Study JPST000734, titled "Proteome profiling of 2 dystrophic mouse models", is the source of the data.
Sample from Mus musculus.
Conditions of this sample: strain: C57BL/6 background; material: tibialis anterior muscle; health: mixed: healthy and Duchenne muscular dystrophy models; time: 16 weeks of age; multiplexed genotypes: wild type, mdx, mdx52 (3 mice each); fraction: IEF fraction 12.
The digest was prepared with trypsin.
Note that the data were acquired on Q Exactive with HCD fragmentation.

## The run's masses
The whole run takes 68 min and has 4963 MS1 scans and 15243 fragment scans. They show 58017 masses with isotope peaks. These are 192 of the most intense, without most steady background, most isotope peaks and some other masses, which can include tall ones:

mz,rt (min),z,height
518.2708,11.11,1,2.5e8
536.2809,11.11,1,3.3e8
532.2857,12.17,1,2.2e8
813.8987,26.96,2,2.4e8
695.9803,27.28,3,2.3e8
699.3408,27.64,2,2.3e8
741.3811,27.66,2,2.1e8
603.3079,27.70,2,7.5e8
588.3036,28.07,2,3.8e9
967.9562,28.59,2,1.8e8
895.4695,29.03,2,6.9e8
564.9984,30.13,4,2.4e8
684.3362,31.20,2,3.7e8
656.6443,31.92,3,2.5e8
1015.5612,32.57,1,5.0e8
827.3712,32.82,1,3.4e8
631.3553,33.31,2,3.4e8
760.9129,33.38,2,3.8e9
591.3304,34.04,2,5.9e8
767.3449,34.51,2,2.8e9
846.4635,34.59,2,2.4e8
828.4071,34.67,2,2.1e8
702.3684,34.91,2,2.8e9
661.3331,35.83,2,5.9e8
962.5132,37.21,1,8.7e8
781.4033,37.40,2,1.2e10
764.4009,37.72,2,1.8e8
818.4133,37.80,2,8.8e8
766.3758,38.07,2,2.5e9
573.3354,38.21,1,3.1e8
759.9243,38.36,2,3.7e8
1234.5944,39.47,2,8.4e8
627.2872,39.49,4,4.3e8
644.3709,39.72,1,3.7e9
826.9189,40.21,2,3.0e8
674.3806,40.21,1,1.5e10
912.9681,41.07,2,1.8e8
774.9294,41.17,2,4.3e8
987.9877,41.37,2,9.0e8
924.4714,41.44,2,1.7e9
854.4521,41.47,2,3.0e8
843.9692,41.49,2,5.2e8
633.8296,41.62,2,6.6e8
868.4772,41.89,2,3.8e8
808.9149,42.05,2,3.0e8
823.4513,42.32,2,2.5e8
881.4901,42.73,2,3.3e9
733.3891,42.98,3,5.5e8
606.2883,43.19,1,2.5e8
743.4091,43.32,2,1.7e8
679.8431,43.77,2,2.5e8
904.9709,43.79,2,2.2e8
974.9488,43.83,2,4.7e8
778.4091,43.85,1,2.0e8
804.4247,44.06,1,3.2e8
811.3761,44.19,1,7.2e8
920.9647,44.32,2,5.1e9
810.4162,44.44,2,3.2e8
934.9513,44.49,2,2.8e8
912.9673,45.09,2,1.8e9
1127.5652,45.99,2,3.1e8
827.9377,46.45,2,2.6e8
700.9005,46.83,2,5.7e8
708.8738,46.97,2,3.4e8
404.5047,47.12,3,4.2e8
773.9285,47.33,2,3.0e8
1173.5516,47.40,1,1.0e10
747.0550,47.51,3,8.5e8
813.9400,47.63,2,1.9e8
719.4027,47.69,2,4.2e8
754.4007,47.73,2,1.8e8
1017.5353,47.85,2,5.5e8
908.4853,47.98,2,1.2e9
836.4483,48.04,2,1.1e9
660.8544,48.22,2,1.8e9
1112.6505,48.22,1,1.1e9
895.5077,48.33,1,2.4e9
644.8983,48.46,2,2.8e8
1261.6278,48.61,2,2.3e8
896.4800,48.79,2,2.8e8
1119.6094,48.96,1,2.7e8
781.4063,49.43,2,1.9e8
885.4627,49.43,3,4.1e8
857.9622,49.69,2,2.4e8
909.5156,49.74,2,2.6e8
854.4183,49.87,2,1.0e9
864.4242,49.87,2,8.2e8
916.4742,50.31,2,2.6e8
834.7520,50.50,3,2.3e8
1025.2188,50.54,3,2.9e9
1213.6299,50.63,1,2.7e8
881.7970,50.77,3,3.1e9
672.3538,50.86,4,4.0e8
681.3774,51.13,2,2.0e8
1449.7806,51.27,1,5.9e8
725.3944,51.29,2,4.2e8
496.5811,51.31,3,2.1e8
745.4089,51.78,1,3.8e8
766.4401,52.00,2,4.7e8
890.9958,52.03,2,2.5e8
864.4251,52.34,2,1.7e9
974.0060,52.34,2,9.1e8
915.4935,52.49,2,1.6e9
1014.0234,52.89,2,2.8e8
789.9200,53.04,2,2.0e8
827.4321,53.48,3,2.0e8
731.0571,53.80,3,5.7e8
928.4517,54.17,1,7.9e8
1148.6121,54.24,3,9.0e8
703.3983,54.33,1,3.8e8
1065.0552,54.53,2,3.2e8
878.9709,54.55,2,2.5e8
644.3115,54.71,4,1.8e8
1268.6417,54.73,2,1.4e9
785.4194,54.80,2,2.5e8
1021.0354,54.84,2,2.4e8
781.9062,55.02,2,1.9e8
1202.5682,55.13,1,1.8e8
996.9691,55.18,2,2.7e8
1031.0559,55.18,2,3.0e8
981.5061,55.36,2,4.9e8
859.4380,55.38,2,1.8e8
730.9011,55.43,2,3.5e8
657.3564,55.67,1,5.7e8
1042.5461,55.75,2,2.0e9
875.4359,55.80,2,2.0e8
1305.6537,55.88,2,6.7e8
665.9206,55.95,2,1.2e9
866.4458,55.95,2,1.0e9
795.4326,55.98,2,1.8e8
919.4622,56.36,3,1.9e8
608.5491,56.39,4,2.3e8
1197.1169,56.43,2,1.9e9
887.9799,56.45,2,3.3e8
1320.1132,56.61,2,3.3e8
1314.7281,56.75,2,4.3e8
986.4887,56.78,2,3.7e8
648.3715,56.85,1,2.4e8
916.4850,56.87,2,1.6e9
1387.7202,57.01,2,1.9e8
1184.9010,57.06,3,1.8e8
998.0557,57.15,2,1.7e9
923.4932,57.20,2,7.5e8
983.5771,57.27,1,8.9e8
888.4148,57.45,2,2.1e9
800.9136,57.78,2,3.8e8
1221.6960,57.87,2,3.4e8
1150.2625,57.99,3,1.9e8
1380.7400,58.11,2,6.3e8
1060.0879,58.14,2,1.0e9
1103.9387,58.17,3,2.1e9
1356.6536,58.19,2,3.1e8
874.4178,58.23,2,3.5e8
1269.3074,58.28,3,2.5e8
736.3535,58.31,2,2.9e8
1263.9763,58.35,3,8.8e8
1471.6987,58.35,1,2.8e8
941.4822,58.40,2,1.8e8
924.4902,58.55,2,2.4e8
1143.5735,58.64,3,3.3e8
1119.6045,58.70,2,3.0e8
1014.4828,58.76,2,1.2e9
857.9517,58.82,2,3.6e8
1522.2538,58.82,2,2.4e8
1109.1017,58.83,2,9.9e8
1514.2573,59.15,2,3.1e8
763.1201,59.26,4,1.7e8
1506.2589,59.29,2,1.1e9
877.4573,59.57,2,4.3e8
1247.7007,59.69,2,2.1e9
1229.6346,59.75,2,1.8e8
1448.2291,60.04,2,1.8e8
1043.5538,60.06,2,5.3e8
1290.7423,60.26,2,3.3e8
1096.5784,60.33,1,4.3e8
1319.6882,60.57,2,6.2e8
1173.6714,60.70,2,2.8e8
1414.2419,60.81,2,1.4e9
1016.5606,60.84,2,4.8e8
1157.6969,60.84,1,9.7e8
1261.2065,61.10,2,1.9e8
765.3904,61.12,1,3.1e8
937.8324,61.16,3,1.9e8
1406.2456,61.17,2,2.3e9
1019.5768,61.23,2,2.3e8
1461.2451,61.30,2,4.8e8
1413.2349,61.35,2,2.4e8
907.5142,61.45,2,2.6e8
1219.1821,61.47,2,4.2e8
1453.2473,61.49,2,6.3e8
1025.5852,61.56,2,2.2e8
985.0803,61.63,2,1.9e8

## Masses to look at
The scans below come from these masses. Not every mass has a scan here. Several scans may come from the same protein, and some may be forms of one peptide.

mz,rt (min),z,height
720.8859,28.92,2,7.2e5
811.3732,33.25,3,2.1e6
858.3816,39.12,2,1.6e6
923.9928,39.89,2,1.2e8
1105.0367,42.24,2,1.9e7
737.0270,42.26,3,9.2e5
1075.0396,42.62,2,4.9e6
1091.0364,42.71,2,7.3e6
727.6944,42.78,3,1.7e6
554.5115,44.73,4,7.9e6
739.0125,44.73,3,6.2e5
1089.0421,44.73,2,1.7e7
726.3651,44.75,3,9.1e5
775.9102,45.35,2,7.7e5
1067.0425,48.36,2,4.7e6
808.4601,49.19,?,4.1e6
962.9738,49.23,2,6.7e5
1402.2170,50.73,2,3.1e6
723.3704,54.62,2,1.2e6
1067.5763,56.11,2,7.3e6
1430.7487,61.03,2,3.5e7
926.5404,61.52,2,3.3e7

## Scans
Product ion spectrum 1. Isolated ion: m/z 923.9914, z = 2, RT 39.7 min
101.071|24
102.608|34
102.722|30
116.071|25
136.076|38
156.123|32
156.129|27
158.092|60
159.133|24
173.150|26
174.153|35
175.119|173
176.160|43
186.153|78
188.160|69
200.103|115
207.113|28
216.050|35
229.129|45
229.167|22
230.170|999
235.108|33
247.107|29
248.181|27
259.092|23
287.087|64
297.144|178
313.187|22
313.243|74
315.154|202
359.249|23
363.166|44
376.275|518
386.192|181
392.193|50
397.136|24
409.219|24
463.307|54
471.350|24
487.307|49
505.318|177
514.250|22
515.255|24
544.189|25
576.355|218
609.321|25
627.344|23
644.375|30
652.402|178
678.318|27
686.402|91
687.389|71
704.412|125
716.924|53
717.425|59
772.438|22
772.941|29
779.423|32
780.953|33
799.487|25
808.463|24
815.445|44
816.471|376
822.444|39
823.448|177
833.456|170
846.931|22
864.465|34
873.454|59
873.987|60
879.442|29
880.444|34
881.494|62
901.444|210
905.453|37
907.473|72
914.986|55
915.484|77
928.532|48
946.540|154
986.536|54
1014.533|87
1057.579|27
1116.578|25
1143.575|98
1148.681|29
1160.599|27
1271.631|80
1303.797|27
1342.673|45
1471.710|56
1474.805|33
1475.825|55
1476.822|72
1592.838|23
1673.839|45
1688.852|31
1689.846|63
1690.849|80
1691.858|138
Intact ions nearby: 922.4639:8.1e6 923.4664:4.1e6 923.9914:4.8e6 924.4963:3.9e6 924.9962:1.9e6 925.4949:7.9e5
Best candidate: (tmt)-DAQEK(succ)LEQAEK(tmt) - 90%
Source protein: Tropomyosin beta chain (Tpm2, P58774)
Fragment matches: 230.17 whole tag, 376.28 y1, 576.36 y3, 901.44 b5, 505.32 y2, 833.46 y5, 946.54 y6, 704.41 y4, 1143.58 b7, 686.40 y4-H2O, 1014.53 b6, 1271.63 b8, 915.48 p-NH3^2, 687.39 y4-NH3, 873.45 a5, 1471.71 b10, 914.99 p-H2O^2, 986.54 a6, 487.31 y2-H2O, 928.53 y6-H2O, 1342.67 b9, 815.45 y5-H2O, 101.07 immonium Q, 359.25 y1-NH3

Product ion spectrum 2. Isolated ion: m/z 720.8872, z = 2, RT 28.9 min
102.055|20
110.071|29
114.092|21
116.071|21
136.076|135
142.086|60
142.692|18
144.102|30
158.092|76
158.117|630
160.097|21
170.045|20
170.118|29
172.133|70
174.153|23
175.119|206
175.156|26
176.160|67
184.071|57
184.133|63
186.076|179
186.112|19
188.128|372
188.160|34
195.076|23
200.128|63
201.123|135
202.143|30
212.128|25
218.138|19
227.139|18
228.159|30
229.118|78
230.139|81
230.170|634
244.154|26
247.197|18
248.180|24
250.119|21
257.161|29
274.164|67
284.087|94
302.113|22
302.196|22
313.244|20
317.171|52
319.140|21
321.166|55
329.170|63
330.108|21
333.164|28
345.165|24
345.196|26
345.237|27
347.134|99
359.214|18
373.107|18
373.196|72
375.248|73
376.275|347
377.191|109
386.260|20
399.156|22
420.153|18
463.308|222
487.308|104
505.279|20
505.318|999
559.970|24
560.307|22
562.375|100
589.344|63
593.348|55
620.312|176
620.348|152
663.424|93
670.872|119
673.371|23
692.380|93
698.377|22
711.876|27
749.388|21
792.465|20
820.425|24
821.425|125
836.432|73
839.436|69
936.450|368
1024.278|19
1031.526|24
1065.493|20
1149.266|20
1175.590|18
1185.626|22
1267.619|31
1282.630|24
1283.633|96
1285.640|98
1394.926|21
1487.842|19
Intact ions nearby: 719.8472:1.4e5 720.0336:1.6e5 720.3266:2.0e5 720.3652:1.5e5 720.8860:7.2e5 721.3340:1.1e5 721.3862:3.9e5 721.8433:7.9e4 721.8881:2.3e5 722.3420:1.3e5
Best candidate: (tmt)-YK(succ)AEDEK(tmt) - 90%
Source protein: Heat shock cognate 71 kDa protein (Hspa8, P63017)
Fragment matches: 505.32 y2, 230.17 whole tag, 936.45 b5, 376.28 y1, 620.35 y3, 136.08 immonium Y, 821.43 b4, 487.31 y2-H2O, 692.38 b3, 593.35 a2, 711.88 p-H2O^2, 820.43 y5, 749.39 y4, 1065.49 b6, 102.06 immonium E

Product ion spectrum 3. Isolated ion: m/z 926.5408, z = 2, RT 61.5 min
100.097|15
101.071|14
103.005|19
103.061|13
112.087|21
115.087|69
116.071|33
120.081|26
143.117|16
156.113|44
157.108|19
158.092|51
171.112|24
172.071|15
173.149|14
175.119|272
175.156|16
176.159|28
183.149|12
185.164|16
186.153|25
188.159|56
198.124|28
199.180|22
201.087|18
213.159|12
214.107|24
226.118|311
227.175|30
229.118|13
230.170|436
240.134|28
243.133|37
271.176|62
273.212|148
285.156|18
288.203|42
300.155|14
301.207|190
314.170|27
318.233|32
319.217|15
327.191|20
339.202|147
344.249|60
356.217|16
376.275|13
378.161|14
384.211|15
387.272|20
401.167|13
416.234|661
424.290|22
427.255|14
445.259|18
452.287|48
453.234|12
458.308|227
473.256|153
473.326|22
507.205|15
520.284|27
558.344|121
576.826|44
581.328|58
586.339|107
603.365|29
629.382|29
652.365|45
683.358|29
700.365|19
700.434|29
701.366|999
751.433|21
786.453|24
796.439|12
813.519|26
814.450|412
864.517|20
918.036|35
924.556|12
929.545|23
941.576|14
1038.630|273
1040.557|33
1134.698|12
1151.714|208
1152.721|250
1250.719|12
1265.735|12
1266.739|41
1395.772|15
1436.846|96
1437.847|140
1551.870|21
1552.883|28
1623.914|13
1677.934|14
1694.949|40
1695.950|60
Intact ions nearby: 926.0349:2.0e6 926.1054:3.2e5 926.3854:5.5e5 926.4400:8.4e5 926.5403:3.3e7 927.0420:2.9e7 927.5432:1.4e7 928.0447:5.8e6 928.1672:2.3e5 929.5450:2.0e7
Best candidate: (tmt)-ADGLDIPQLLEAVLR - 99%
Source protein: Fucose mutarotase (Fuom, Q8R2K1)
Fragment matches: 701.37 b5, 416.23 b2, 230.17 whole tag, 814.45 b6, 226.12 PQ internal, 1038.63 y9, 175.12 y1, 1152.72 y10+i, 458.31 y4, 1151.71 y10, 301.21 b1, 473.26 b3, 273.21 a1, 339.20 IPQ internal, 1437.85 y13+i, 558.34 a4, 586.34 b4, 1436.85 y13, 271.18 y2-NH3, 581.33 PQLLE internal, 158.09 y1-NH3, 452.29 IPQL internal, 652.37 PQLLEA internal, 288.20 y2, 1266.74 y11, 243.13 LE internal, 227.18 LL internal, 683.36 b5-H2O, 700.43 y6, 198.12 PQ-CO internal, 1552.88 y14+i, 314.17 LEA internal, 813.52 y7, 786.45 a6, 171.11 GL internal, 199.18 LL-CO internal, 112.09 immonium R-NH3, 1551.87 y14, 387.27 y3, 157.11 y1-H2O, 201.09 EA internal, 445.26 a3, 185.16 VL-CO internal, 143.12 GL-CO internal, 356.22 LLE internal, 427.26 LLEA internal, 300.16 EAV internal, 101.07 immonium Q, 941.58 y8, 229.12 LD internal, 401.17 DGLD internal, 796.44 b6-H2O, 1265.74 b10, 924.56 y8-NH3, 213.16 VL internal

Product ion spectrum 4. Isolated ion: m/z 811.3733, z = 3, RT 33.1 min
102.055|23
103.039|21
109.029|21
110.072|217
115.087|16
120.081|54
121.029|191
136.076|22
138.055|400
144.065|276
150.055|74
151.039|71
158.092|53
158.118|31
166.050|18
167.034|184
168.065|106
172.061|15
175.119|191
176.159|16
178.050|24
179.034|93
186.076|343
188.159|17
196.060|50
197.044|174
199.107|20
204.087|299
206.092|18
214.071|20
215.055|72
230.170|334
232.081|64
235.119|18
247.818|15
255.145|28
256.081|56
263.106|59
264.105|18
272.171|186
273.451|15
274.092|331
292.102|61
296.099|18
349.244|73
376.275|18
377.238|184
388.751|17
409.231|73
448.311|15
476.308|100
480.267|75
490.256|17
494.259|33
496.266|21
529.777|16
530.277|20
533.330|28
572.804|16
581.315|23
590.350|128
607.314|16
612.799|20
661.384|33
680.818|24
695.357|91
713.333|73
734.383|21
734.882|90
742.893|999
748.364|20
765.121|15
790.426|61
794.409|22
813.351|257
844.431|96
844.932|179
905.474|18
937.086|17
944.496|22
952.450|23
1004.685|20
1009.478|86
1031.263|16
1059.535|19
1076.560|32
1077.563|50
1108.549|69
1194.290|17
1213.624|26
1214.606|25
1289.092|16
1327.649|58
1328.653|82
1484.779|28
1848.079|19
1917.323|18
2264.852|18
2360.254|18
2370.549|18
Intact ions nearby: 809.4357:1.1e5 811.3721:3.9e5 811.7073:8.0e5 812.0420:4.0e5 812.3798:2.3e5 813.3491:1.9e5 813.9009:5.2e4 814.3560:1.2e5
Best candidate: (tmt)-FVGGAENT(O-HexNAc1Hex1NeuAc2)AHPR - 90%
Source protein: Insulin-like growth factor-binding protein 5 (Igfbp5, Q07079)
Fragment matches: 742.89 Y0^2, 138.06 HexNAc fragment oxonium, 186.08 HexNAc-H2O oxonium, 230.17 whole tag, 274.09 NeuAc-H2O oxonium, 204.09 HexNAc oxonium, 144.07 HexNAc fragment oxonium, 110.07 immonium H, 175.12 y1, 272.17 y2, 377.24 b1, 844.93 Y1^2+i, 590.35 b4, 168.07 HexNAc-2H2O oxonium, 476.31 b2, 844.43 Y1^2, 695.36 y6, 1009.48 y10, 480.27 y4, 349.24 a1, 409.23 y3, 1108.55 y11, 790.43 b6, 292.10 NeuAc oxonium, 120.08 immonium F, 158.09 y1-NH3, 661.38 b5, 1076.56 b9, 533.33 b3, 1484.78 Y0, 255.15 y2-NH3, 1213.62 b10, 581.32 y5, 102.06 immonium E, 952.45 y9, 1059.54 b9-NH3, 235.12 HP internal, 607.31 b10^2, 448.31 a2

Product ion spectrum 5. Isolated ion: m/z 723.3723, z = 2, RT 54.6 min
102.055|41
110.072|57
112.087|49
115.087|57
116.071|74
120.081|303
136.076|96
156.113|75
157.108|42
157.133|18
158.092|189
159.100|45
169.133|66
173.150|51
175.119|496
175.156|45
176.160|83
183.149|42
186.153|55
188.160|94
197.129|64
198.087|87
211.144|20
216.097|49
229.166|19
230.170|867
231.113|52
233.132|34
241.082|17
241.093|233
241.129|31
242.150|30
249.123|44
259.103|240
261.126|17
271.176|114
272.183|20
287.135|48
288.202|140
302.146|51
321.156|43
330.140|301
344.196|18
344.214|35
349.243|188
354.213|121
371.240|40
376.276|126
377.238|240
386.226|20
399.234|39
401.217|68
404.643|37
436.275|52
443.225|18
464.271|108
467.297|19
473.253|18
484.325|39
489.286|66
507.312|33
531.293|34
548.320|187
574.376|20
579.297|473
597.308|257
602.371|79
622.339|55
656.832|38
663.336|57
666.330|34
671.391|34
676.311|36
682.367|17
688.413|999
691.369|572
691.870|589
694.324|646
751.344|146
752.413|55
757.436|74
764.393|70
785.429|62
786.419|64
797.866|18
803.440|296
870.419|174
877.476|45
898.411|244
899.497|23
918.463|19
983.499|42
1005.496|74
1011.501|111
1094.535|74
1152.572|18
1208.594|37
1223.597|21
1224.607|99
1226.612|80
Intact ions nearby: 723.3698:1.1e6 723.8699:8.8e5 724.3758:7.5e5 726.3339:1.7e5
Best candidate: (tmt)-FSDN(deam)GFLM(ox)IR - 90%
Source protein: Beta-mannosidase (Manba, Q8K2I4)
Fragment matches: 688.41 y6-CH4SO, 230.17 whole tag, 694.32 b4, 691.87 p-CH4SO^2+i, 691.37 p-CH4SO^2, 175.12 y1, 579.30 b3, 120.08 immonium F, 803.44 y7-CH4SO, 898.41 b6, 377.24 b1, 158.09 y1-NH3, 349.24 a1, 548.32 y4, 870.42 a6, 751.34 b5, 288.20 y2, 271.18 y2-NH3, 1011.50 b7, 464.27 b2, 1094.54 b8-CH4SO, 1005.50 y9-CH4SO, 752.41 y6, 436.28 a2, 112.09 immonium R-NH3, 157.11 y1-H2O, 983.50 a7, 371.24 y3-CH4SO, 484.33 y4-CH4SO, 676.31 b4-H2O, 531.29 y4-NH3, 666.33 a4, 918.46 y8-CH4SO

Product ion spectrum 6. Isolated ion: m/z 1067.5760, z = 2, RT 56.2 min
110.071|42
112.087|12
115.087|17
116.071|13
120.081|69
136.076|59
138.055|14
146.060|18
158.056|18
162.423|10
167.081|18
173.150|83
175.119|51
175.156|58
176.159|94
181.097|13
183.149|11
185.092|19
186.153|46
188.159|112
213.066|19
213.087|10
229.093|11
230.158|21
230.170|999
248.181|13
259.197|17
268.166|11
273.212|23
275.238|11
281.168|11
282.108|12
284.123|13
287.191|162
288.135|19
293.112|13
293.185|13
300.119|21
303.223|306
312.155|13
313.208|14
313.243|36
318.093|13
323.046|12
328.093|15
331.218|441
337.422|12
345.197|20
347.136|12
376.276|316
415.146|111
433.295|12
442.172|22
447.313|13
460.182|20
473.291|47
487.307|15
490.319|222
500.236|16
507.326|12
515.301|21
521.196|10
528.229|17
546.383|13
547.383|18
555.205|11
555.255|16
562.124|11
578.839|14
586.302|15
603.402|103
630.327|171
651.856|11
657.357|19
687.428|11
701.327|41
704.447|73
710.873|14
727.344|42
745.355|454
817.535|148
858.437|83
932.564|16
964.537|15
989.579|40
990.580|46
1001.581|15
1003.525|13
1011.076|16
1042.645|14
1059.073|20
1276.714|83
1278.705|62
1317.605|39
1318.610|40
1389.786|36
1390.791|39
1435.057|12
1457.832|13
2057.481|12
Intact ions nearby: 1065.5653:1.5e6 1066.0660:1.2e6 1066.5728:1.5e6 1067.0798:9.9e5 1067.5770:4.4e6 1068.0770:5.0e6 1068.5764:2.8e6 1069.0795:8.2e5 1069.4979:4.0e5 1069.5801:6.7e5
Best candidate: (tmt)-TPSDDLPW(kyn)GDLTLNK(tmt) - 90%
Source protein: Junctional sarcoplasmic reticulum protein 1 (Jsrp1, Q3MI48)
Fragment matches: 230.17 whole tag, 745.36 b5, 331.22 b1, 376.28 y1, 303.22 a1, 490.32 y2, 630.33 b4, 817.54 y5, 415.15 PSDD internal, 603.40 y3, 1276.71 y9, 858.44 b6, 704.45 y4, 473.29 y2-NH3, 990.58 y7+i, 727.34 b5-H2O, 989.58 y7, 1318.61 b10+i, 1317.61 b10, 1390.79 y10+i, 1389.79 y10, 515.30 b3, 300.12 PSD internal, 1059.07 p-NH3^2, 460.18 PW(kyn)GD internal, 288.14 PW(kyn) internal, 185.09 PS internal, 167.08 PS-H2O internal, 528.23 PSDDL internal, 932.56 y6, 487.31 a3, 318.09 SDD internal, 282.11 PSD-H2O internal, 687.43 y4-NH3

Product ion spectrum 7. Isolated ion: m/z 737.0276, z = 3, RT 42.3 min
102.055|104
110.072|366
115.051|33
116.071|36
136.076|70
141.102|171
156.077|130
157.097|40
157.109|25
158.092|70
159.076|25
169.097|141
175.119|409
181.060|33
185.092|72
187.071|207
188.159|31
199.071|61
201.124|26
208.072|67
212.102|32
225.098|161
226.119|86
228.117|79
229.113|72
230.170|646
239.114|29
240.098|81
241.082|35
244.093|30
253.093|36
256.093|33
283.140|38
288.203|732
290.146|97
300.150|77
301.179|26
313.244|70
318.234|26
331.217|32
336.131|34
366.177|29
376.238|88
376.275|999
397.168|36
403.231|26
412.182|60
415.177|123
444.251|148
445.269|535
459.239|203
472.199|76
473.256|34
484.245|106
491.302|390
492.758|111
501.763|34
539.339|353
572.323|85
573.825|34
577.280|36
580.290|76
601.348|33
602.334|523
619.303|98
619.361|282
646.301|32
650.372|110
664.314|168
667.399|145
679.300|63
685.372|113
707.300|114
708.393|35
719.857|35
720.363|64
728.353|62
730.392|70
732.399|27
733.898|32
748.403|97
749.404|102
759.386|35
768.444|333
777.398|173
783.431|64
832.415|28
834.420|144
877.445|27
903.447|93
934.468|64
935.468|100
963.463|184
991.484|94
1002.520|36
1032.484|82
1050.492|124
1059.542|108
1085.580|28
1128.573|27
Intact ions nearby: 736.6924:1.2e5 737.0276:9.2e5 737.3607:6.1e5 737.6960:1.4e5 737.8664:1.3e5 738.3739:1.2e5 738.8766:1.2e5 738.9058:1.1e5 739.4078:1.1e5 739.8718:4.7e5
Best candidate: (tmt)-EW(diox)SLGESPAGGEEQDK(tmt) - 90%
Source protein: Myosin-binding protein C, slow-type (Mybpc1, Q6P6L5)
Fragment matches: 376.28 y1, 230.17 whole tag, 602.33 y3-NH3, 491.30 y2, 619.36 y3, 963.46 b6, 777.40 b4, 664.31 b3, 834.42 b5, 1050.49 b7, 102.06 immonium E, 749.40 a4, 935.47 a6, 748.40 y4, 991.48 y7, 226.12 PAG internal, 1032.48 b7-H2O, 580.29 y9^2, 730.39 y4-H2O, 934.47 y6, 412.18 PAGGE internal, 283.14 PAGG internal, 577.28 b2, 759.39 b4-H2O, 601.35 y3-H2O, 646.30 b3-H2O, 331.22 a1, 244.09 GGE internal, 877.45 y5, 301.18 y3-H2O^2

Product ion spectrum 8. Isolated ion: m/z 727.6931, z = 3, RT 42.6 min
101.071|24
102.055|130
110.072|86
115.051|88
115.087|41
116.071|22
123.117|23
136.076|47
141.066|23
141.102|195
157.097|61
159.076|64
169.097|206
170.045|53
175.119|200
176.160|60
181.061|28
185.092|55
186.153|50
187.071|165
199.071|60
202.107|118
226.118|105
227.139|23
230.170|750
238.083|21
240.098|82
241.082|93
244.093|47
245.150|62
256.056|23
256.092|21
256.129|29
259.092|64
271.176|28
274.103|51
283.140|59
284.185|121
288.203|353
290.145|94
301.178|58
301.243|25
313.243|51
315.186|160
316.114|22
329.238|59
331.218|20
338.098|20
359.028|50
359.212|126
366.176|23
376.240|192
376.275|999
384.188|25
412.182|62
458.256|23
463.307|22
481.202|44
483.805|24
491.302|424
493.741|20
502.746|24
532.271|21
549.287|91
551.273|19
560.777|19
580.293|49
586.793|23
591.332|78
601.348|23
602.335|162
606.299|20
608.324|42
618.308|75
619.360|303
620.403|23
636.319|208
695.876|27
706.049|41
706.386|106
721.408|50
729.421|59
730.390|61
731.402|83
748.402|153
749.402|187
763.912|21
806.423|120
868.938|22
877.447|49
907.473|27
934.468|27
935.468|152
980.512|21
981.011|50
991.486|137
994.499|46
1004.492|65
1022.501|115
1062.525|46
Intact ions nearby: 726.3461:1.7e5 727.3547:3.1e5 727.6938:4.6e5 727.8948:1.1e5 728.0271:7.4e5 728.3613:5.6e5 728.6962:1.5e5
Relative to scan 7, the neutral mass is about 28.00 Da lighter. Shared peaks include that scan's y1, y2, y3, y4, y5, y6, y7 and y9^2. Shifted by that mass: that scan's b2 to 549.29, b3 to 636.32, b4 to 749.40, b5 to 806.42, b6 to 935.47.
Best candidate: (tmt)-EW(kyn)SLGESPAGGEEQDK(tmt) - 90%
Source protein: Myosin-binding protein C, slow-type (Mybpc1, Q6P6L5)
Fragment matches: 376.28 y1, 230.17 whole tag, 491.30 y2, 619.36 y3, 636.32 b3, 169.10 PA internal, 141.10 PA-CO internal, 749.40 b4, 187.07 GE internal, 602.34 y3-NH3, 748.40 y4, 935.47 b6, 991.49 y7, 102.06 immonium E, 359.21 b1, 806.42 b5, 1022.50 b7, 226.12 PAG internal, 241.08 EE-H2O internal, 549.29 b2, 115.05 GG internal, 618.31 b3-H2O, 1004.49 b7-H2O, 159.08 GE-CO internal, 259.09 EE internal, 412.18 PAGGE internal, 157.10 SP-CO internal, 730.39 y4-H2O, 283.14 PAGG internal, 301.18 y3-H2O^2, 185.09 SP internal, 274.10 GES internal, 721.41 a4, 580.29 y9^2, 877.45 y5, 244.09 QD internal, 994.50 a7, 1062.53 y8, 608.32 a3, 256.13 SPA internal, 934.47 y6, 907.47 a6, 101.07 immonium Q, 601.35 y3-H2O, 316.11 GEE internal, 256.09 GES-H2O internal, 331.22 a1

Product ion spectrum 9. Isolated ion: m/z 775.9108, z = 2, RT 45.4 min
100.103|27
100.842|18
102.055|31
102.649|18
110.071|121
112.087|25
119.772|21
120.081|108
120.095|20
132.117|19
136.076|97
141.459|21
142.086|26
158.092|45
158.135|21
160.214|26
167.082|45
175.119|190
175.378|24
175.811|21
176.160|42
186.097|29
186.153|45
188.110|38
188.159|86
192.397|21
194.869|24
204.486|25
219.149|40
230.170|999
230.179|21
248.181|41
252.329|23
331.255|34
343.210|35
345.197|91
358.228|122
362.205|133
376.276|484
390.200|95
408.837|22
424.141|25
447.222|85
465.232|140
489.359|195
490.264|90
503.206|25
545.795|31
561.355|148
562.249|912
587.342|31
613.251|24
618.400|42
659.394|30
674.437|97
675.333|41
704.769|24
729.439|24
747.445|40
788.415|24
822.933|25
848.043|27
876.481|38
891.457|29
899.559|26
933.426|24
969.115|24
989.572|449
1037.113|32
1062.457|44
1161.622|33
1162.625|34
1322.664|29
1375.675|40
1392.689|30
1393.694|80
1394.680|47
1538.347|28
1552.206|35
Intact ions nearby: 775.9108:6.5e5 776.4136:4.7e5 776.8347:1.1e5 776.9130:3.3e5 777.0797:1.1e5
Best candidate: (tmt)-C(cam)GDLEEELK(tmt) - 99%
Source protein: Tropomyosin beta chain (Tpm2, P58774) (or a close relative)
Fragment matches: 230.17 whole tag, 562.25 b3, 376.28 y1, 989.57 y6, 489.36 y2, 362.21 a1, 390.20 b1, 447.22 b2, 1062.46 b7, 618.40 y3, 675.33 b4, 747.45 y4, 876.48 y5, 1162.63 y8+i, 1161.62 y8, 102.06 immonium E, 729.44 y4-H2O, 933.43 b6

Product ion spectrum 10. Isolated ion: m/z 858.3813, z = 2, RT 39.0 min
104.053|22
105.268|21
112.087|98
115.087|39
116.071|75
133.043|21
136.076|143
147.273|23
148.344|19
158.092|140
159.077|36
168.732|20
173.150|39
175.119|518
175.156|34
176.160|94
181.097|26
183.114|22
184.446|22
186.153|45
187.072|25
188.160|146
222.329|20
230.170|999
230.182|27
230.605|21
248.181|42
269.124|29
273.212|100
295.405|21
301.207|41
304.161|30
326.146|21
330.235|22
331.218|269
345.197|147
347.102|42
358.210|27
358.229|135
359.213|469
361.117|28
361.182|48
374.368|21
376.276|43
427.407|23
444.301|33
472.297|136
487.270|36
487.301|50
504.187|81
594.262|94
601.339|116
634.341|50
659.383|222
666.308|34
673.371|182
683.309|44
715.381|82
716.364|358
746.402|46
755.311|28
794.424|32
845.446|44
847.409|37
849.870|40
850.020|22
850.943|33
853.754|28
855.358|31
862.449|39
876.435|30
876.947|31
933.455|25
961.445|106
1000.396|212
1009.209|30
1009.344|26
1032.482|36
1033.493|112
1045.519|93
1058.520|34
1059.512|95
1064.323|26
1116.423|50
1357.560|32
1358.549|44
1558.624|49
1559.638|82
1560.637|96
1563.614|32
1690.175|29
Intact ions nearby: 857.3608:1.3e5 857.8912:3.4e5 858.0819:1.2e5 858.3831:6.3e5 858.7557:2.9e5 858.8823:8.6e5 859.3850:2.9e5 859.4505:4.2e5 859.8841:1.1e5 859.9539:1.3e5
Best candidate: (tmt)-Q(deam)LEDMNAYC(cam)GER - 95%
Source protein: Myosin-binding protein C, slow-type (Mybpc1, Q6P6L5)
Fragment matches: 230.17 whole tag, 175.12 y1, 359.21 b1, 716.36 b4, 331.22 a1, 1000.40 y8, 136.08 immonium Y, 158.09 y1-NH3, 472.30 b2, 601.34 b3, 961.45 b6, 112.09 immonium R-NH3, 504.19 y4-NH3, 361.18 y3, 347.10 C(cam)GE internal, 849.87 p-NH3^2, 847.41 b5, 1032.48 b7, 444.30 a2, 1357.56 y11, 304.16 y2, 361.12 DMN internal, 755.31 y6, 933.46 a6, 104.05 immonium M, 133.04 immonium C(cam)

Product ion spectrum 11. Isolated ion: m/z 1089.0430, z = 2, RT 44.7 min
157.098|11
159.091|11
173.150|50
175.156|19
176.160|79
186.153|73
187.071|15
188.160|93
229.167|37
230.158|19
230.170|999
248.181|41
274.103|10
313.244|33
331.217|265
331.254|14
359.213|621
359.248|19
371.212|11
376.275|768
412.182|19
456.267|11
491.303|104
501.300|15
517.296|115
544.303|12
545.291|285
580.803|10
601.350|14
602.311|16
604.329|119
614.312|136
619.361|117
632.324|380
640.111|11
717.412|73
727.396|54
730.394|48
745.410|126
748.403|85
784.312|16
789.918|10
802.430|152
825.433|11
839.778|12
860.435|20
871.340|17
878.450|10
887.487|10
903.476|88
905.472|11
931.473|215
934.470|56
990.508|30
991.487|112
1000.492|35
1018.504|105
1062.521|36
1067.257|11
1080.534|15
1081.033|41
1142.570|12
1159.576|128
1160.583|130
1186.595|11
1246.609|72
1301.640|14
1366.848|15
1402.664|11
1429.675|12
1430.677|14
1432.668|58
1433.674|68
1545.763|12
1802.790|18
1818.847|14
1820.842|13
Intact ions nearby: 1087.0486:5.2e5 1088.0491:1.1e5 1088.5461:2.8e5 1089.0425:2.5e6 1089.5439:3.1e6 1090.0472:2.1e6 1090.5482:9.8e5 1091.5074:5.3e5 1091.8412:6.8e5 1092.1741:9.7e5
Against scan 8, this peptide measures about 3.99 Da lighter. Shared peaks include scan 8's b1, y1, y2, y3, y4, y6, y7 and y8. Moved by the same mass: scan 8's b2 to 545.29, b3 to 632.32, b4 to 745.41, b5 to 802.43, b6 to 931.47.
Best candidate: (tmt)-EWSLGESPAGGEEQDK(tmt) - 99%
Source protein: Myosin-binding protein C, slow-type (Mybpc1, Q6P6L5)
Fragment matches: 230.17 whole tag, 376.28 y1, 359.21 b1, 632.32 b3, 545.29 b2, 331.22 a1, 931.47 b6, 802.43 b5, 614.31 b3-H2O, 1160.58 y9+i, 1159.58 y9, 745.41 b4, 604.33 a3, 619.36 y3, 517.30 a2, 991.49 y7, 1018.50 b7, 491.30 y2, 903.48 a6, 748.40 y4, 717.41 a4, 1246.61 y10, 1433.67 y12+i, 1432.67 y12, 934.47 y6, 727.40 b4-H2O, 730.39 y4-H2O, 1062.52 y8, 1000.49 b7-H2O, 990.51 a7, 412.18 PAGGE internal, 359.25 y1-NH3, 187.07 GE internal, 1080.53 p-NH3^2, 1430.68 b12+i, 601.35 y3-H2O, 1545.76 y13, 1429.68 b12, 1186.60 b9, 159.09 immonium W, 274.10 GES internal

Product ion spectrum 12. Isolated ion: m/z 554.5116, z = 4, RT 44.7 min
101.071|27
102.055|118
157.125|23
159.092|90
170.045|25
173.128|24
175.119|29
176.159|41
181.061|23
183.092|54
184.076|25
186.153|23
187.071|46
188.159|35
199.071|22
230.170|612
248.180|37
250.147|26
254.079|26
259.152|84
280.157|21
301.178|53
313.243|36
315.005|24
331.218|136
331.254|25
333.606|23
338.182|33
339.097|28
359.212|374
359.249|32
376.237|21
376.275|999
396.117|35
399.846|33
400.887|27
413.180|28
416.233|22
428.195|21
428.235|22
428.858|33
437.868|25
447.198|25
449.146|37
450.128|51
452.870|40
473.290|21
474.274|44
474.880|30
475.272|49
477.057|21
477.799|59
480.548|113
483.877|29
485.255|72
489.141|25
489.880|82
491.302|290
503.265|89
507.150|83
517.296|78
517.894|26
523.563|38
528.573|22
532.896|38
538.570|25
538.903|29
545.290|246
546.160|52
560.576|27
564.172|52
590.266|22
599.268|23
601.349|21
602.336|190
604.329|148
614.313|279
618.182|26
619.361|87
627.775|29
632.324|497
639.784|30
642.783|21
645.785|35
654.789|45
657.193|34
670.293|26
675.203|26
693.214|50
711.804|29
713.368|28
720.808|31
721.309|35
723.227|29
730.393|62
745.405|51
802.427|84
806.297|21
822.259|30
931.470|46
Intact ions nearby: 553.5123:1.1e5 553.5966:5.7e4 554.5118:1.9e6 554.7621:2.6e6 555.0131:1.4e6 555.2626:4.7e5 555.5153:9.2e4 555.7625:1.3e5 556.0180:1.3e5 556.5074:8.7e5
Against scan 11, the neutral mass is about 37.95 Da heavier. The peaks in common include that scan's b2, b3, b4, b5, b6, y1, y2 and y3.
Best candidate: (tmt)-EWSLGESPAGGEEQDK(tmt) with a calcium ion in place of two protons (+37.947 Da) (unlocalised) - 90%
Source protein: Myosin-binding protein C, slow-type (Mybpc1, Q6P6L5)
Fragment matches: 376.28 y1, 230.17 whole tag, 632.32 b3, 359.21 b1, 491.30 y2, 614.31 b3-H2O, 545.29 b2, 602.34 y3-NH3, 604.33 a3, 331.22 a1, 102.06 immonium E, 159.09 immonium W, 619.36 y3, 802.43 b5, 517.30 a2, 730.39 y4-H2O, 301.18 y3-H2O^2, 745.41 b4, 450.13 PAGGE(ca) internal, 931.47 b6, 187.07 GE internal, 474.27 y2-NH3, 359.25 y1-NH3, 101.07 immonium Q, 599.27 y9^2, 590.27 y9-H2O^2, 601.35 y3-H2O, 642.78 y10^2, 473.29 y2-H2O

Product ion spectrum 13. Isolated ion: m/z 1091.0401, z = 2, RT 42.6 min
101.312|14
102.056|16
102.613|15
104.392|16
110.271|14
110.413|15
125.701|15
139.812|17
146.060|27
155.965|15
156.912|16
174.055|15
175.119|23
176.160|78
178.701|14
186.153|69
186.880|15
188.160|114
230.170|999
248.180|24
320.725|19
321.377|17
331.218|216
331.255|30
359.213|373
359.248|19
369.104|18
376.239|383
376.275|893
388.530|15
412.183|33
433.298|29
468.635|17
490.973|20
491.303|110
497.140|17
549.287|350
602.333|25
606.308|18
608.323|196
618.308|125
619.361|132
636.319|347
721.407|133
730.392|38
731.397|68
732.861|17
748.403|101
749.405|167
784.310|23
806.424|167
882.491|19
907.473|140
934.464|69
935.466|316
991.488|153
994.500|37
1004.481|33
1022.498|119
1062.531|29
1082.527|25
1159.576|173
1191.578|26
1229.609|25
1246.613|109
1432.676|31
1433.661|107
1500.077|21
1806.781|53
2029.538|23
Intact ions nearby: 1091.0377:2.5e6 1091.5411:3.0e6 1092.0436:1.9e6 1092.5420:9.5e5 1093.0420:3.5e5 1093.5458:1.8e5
Same neutral mass as scan 8, in a different charge state and at about the same time. Recurring here: that scan's b7, y1, y2, y3, y4, y6, y7 and y8.
Best candidate: (tmt)-EW(kyn)SLGESPAGGEEQDK(tmt) - 90%
Source protein: Myosin-binding protein C, slow-type (Mybpc1, Q6P6L5)
Fragment matches: 230.17 whole tag, 376.28 y1, 359.21 b1, 549.29 b2, 636.32 b3, 935.47 b6, 331.22 a1, 608.32 a3, 1159.58 y9, 749.41 b4, 806.42 b5, 991.49 y7, 907.47 a6, 721.41 a4, 619.36 y3, 618.31 b3-H2O, 1022.50 b7, 491.30 y2, 1246.61 y10, 1433.66 b12, 748.40 y4, 934.46 y6, 731.40 b4-H2O, 730.39 y4-H2O, 994.50 a7, 1004.48 b7-H2O, 412.18 PAGGE internal, 1432.68 y12, 1062.53 y8, 1229.61 b10-H2O, 1082.53 p-NH3^2, 602.33 y3-NH3, 359.25 y1-NH3, 102.06 immonium E

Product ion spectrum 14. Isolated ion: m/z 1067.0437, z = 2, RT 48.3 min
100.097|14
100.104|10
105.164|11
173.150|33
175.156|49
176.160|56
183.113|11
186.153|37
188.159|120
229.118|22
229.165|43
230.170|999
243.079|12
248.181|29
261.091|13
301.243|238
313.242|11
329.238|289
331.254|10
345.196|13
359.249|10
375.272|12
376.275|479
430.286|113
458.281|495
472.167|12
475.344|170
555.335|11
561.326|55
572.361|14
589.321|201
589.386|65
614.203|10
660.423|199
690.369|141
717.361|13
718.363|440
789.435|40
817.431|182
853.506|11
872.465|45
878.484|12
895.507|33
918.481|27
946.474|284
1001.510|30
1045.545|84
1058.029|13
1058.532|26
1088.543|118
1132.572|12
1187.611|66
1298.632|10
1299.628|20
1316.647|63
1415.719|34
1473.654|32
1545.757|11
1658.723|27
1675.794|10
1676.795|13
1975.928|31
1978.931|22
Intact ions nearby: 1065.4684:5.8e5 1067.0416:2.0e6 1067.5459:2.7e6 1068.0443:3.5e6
Best candidate: (tmt)-VEMEVEVSED(-h2o)DANVK(tmt) - 50% / (tmt)-VEMEVEVSEDD(-h2o)ANVK(tmt) - 40%
The site of the modification is ambiguous.
Source protein: Myosin-binding protein C, slow-type (Mybpc1, Q6P6L5)
Fragment matches under the best match: 230.17 whole tag, 458.28 b2, 376.28 y1, 718.36 b4, 329.24 b1, 946.47 b6, 301.24 a1, 589.32 b3, 660.42 y4, 817.43 b5, 475.34 y2, 690.37 a4, 1088.54 y8, 430.29 a2, 1045.55 b7, 1187.61 y9, 589.39 y3, 1316.65 y10, 561.33 a3, 872.47 y6, 789.44 a5, 1415.72 y11, 1473.65 b11, 1001.51 y7, 918.48 a6, 1058.53 p-NH3^2, 229.12 EV internal, 1299.63 y10-NH3, 572.36 y3-NH3, 1058.03 p-H2O^2, 1676.80 y13+i, 261.09 EM internal, 1132.57 b8, 243.08 EM-H2O internal, 1298.63 y10-H2O, 359.25 y1-NH3, 1675.79 y13

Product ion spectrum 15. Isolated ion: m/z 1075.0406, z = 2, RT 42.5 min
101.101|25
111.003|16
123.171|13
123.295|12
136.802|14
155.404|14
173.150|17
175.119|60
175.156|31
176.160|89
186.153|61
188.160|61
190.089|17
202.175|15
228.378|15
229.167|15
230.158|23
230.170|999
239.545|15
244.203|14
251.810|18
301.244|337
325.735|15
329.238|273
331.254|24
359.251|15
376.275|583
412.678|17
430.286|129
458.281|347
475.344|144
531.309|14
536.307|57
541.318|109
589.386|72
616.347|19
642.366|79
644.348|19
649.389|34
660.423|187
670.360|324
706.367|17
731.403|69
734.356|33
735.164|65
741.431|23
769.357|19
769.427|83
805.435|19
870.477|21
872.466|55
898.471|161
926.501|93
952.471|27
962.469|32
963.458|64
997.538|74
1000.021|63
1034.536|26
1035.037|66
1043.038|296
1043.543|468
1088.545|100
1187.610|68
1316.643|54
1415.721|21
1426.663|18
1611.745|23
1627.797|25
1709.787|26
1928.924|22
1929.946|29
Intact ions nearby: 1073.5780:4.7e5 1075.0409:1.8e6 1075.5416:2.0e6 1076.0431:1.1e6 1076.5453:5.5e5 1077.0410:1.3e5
Best candidate: (tmt)-VEM(ox)EVEVSED(-h2o)DANVK(tmt) - 50% / (tmt)-VEM(ox)EVEVSEDD(-h2o)ANVK(tmt) - 40%
The site of the modification is ambiguous.
Source protein: Myosin-binding protein C, slow-type (Mybpc1, Q6P6L5)
Fragment matches under the best match: 230.17 whole tag, 376.28 y1, 1043.54 p-CH4SO^2+i, 458.28 b2, 301.24 a1, 670.36 b4-CH4SO, 1043.04 p-CH4SO^2, 329.24 b1, 660.42 y4, 898.47 b6-CH4SO, 475.34 y2, 430.29 a2, 541.32 b3-CH4SO, 1088.55 y8, 769.43 b5-CH4SO, 997.54 b7-CH4SO, 589.39 y3, 1187.61 y9, 872.47 y6, 1316.64 y10, 734.36 b4, 962.47 b6, 1627.80 y13-CH4SO, 1415.72 y11, 706.37 a4, 359.25 y1-NH3

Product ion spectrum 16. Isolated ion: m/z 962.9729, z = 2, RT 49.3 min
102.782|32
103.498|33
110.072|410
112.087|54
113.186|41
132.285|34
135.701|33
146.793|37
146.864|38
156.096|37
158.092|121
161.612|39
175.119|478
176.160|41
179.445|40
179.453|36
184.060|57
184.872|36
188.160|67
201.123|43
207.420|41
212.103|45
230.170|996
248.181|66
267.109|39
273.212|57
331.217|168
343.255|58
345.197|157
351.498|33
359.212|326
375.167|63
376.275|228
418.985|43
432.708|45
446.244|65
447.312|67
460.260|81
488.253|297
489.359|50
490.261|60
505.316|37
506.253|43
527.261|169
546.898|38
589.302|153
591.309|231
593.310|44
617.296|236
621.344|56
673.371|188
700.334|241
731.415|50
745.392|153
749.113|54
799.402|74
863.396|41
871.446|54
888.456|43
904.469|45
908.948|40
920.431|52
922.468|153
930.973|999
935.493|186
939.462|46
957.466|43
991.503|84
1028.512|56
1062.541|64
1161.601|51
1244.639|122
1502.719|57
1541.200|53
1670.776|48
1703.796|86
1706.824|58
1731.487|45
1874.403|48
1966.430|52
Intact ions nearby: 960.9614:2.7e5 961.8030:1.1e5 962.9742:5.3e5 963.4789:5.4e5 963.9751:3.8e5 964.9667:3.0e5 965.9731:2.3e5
Best candidate: (tmt)-EEEM(ox)VASALETVSER - 99%
Source protein: Vacuolar protein-sorting-associated protein 36 (Vps36, Q91XD6)
Fragment matches: 930.97 p-CH4SO^2, 230.17 whole tag, 175.12 y1, 359.21 b1, 488.25 b2, 700.33 b4-CH4SO, 617.30 b3, 591.31 y5, 331.22 a1, 589.30 a3, 1244.64 y12-CH4SO, 158.09 y1-NH3, 991.50 y9, 460.26 a2, 799.40 b5-CH4SO, 1062.54 y10, 490.26 y4, 1028.51 b8-CH4SO, 112.09 immonium R-NH3, 1161.60 y11, 904.47 y8, 957.47 b7-CH4SO, 863.40 b5

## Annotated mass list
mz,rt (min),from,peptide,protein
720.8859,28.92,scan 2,(tmt)-YK(succ)AEDEK(tmt),Hspa8
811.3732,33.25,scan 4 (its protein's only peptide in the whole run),(tmt)-FVGGAENT(O-HexNAc1Hex1NeuAc2)AHPR,Igfbp5 (rests on one peptide)
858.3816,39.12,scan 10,(tmt)-Q(deam)LEDMNAYC(cam)GER,Mybpc1
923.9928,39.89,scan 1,(tmt)-DAQEK(succ)LEQAEK(tmt),Tpm2
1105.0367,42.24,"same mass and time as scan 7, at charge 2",(tmt)-EW(diox)SLGESPAGGEEQDK(tmt),Mybpc1
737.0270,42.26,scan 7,(tmt)-EW(diox)SLGESPAGGEEQDK(tmt),Mybpc1
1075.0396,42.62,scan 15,(tmt)-VEM(ox)EVEVSED(-h2o)DANVK(tmt) (site uncertain),Mybpc1
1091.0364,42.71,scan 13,(tmt)-EW(kyn)SLGESPAGGEEQDK(tmt),Mybpc1
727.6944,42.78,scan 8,(tmt)-EW(kyn)SLGESPAGGEEQDK(tmt),Mybpc1
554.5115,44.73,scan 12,"(tmt)-EWSLGESPAGGEEQDK(tmt) and a calcium ion in place of two protons (+37.947 Da), position not fixed by the fragments",Mybpc1
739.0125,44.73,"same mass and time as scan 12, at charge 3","(tmt)-EWSLGESPAGGEEQDK(tmt) and a calcium ion in place of two protons (+37.947 Da), position not fixed by the fragments",Mybpc1
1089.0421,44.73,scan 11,(tmt)-EWSLGESPAGGEEQDK(tmt),Mybpc1
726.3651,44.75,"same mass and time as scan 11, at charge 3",(tmt)-EWSLGESPAGGEEQDK(tmt),Mybpc1
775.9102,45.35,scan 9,(tmt)-C(cam)GDLEEELK(tmt),Tpm2 (or a close relative)
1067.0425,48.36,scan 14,(tmt)-VEMEVEVSED(-h2o)DANVK(tmt) (site uncertain),Mybpc1
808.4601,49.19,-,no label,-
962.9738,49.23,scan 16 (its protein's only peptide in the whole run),(tmt)-EEEM(ox)VASALETVSER,Vps36 (rests on one peptide)
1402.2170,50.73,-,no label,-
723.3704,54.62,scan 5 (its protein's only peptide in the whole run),(tmt)-FSDN(deam)GFLM(ox)IR,Manba (rests on one peptide)
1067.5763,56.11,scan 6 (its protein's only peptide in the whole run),(tmt)-TPSDDLPW(kyn)GDLTLNK(tmt),Jsrp1 (rests on one peptide)
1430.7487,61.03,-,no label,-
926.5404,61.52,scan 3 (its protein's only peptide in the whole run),(tmt)-ADGLDIPQLLEAVLR,Fuom (rests on one peptide)

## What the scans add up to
- Scans 1 and 9: 2 peptides of Tropomyosin beta chain (Tpm2, P58774). These scans cover residues 66-76 and 190-198 of its 284 residues. 1 of the peptides could also come from a close relative.
- Scans 7, 8, 10, 11, 12, 13, 14 and 15: 3 peptides of Myosin-binding protein C, slow-type (Mybpc1, Q6P6L5). These scans cover residues 35-50 and 348-374 of its 1124 residues.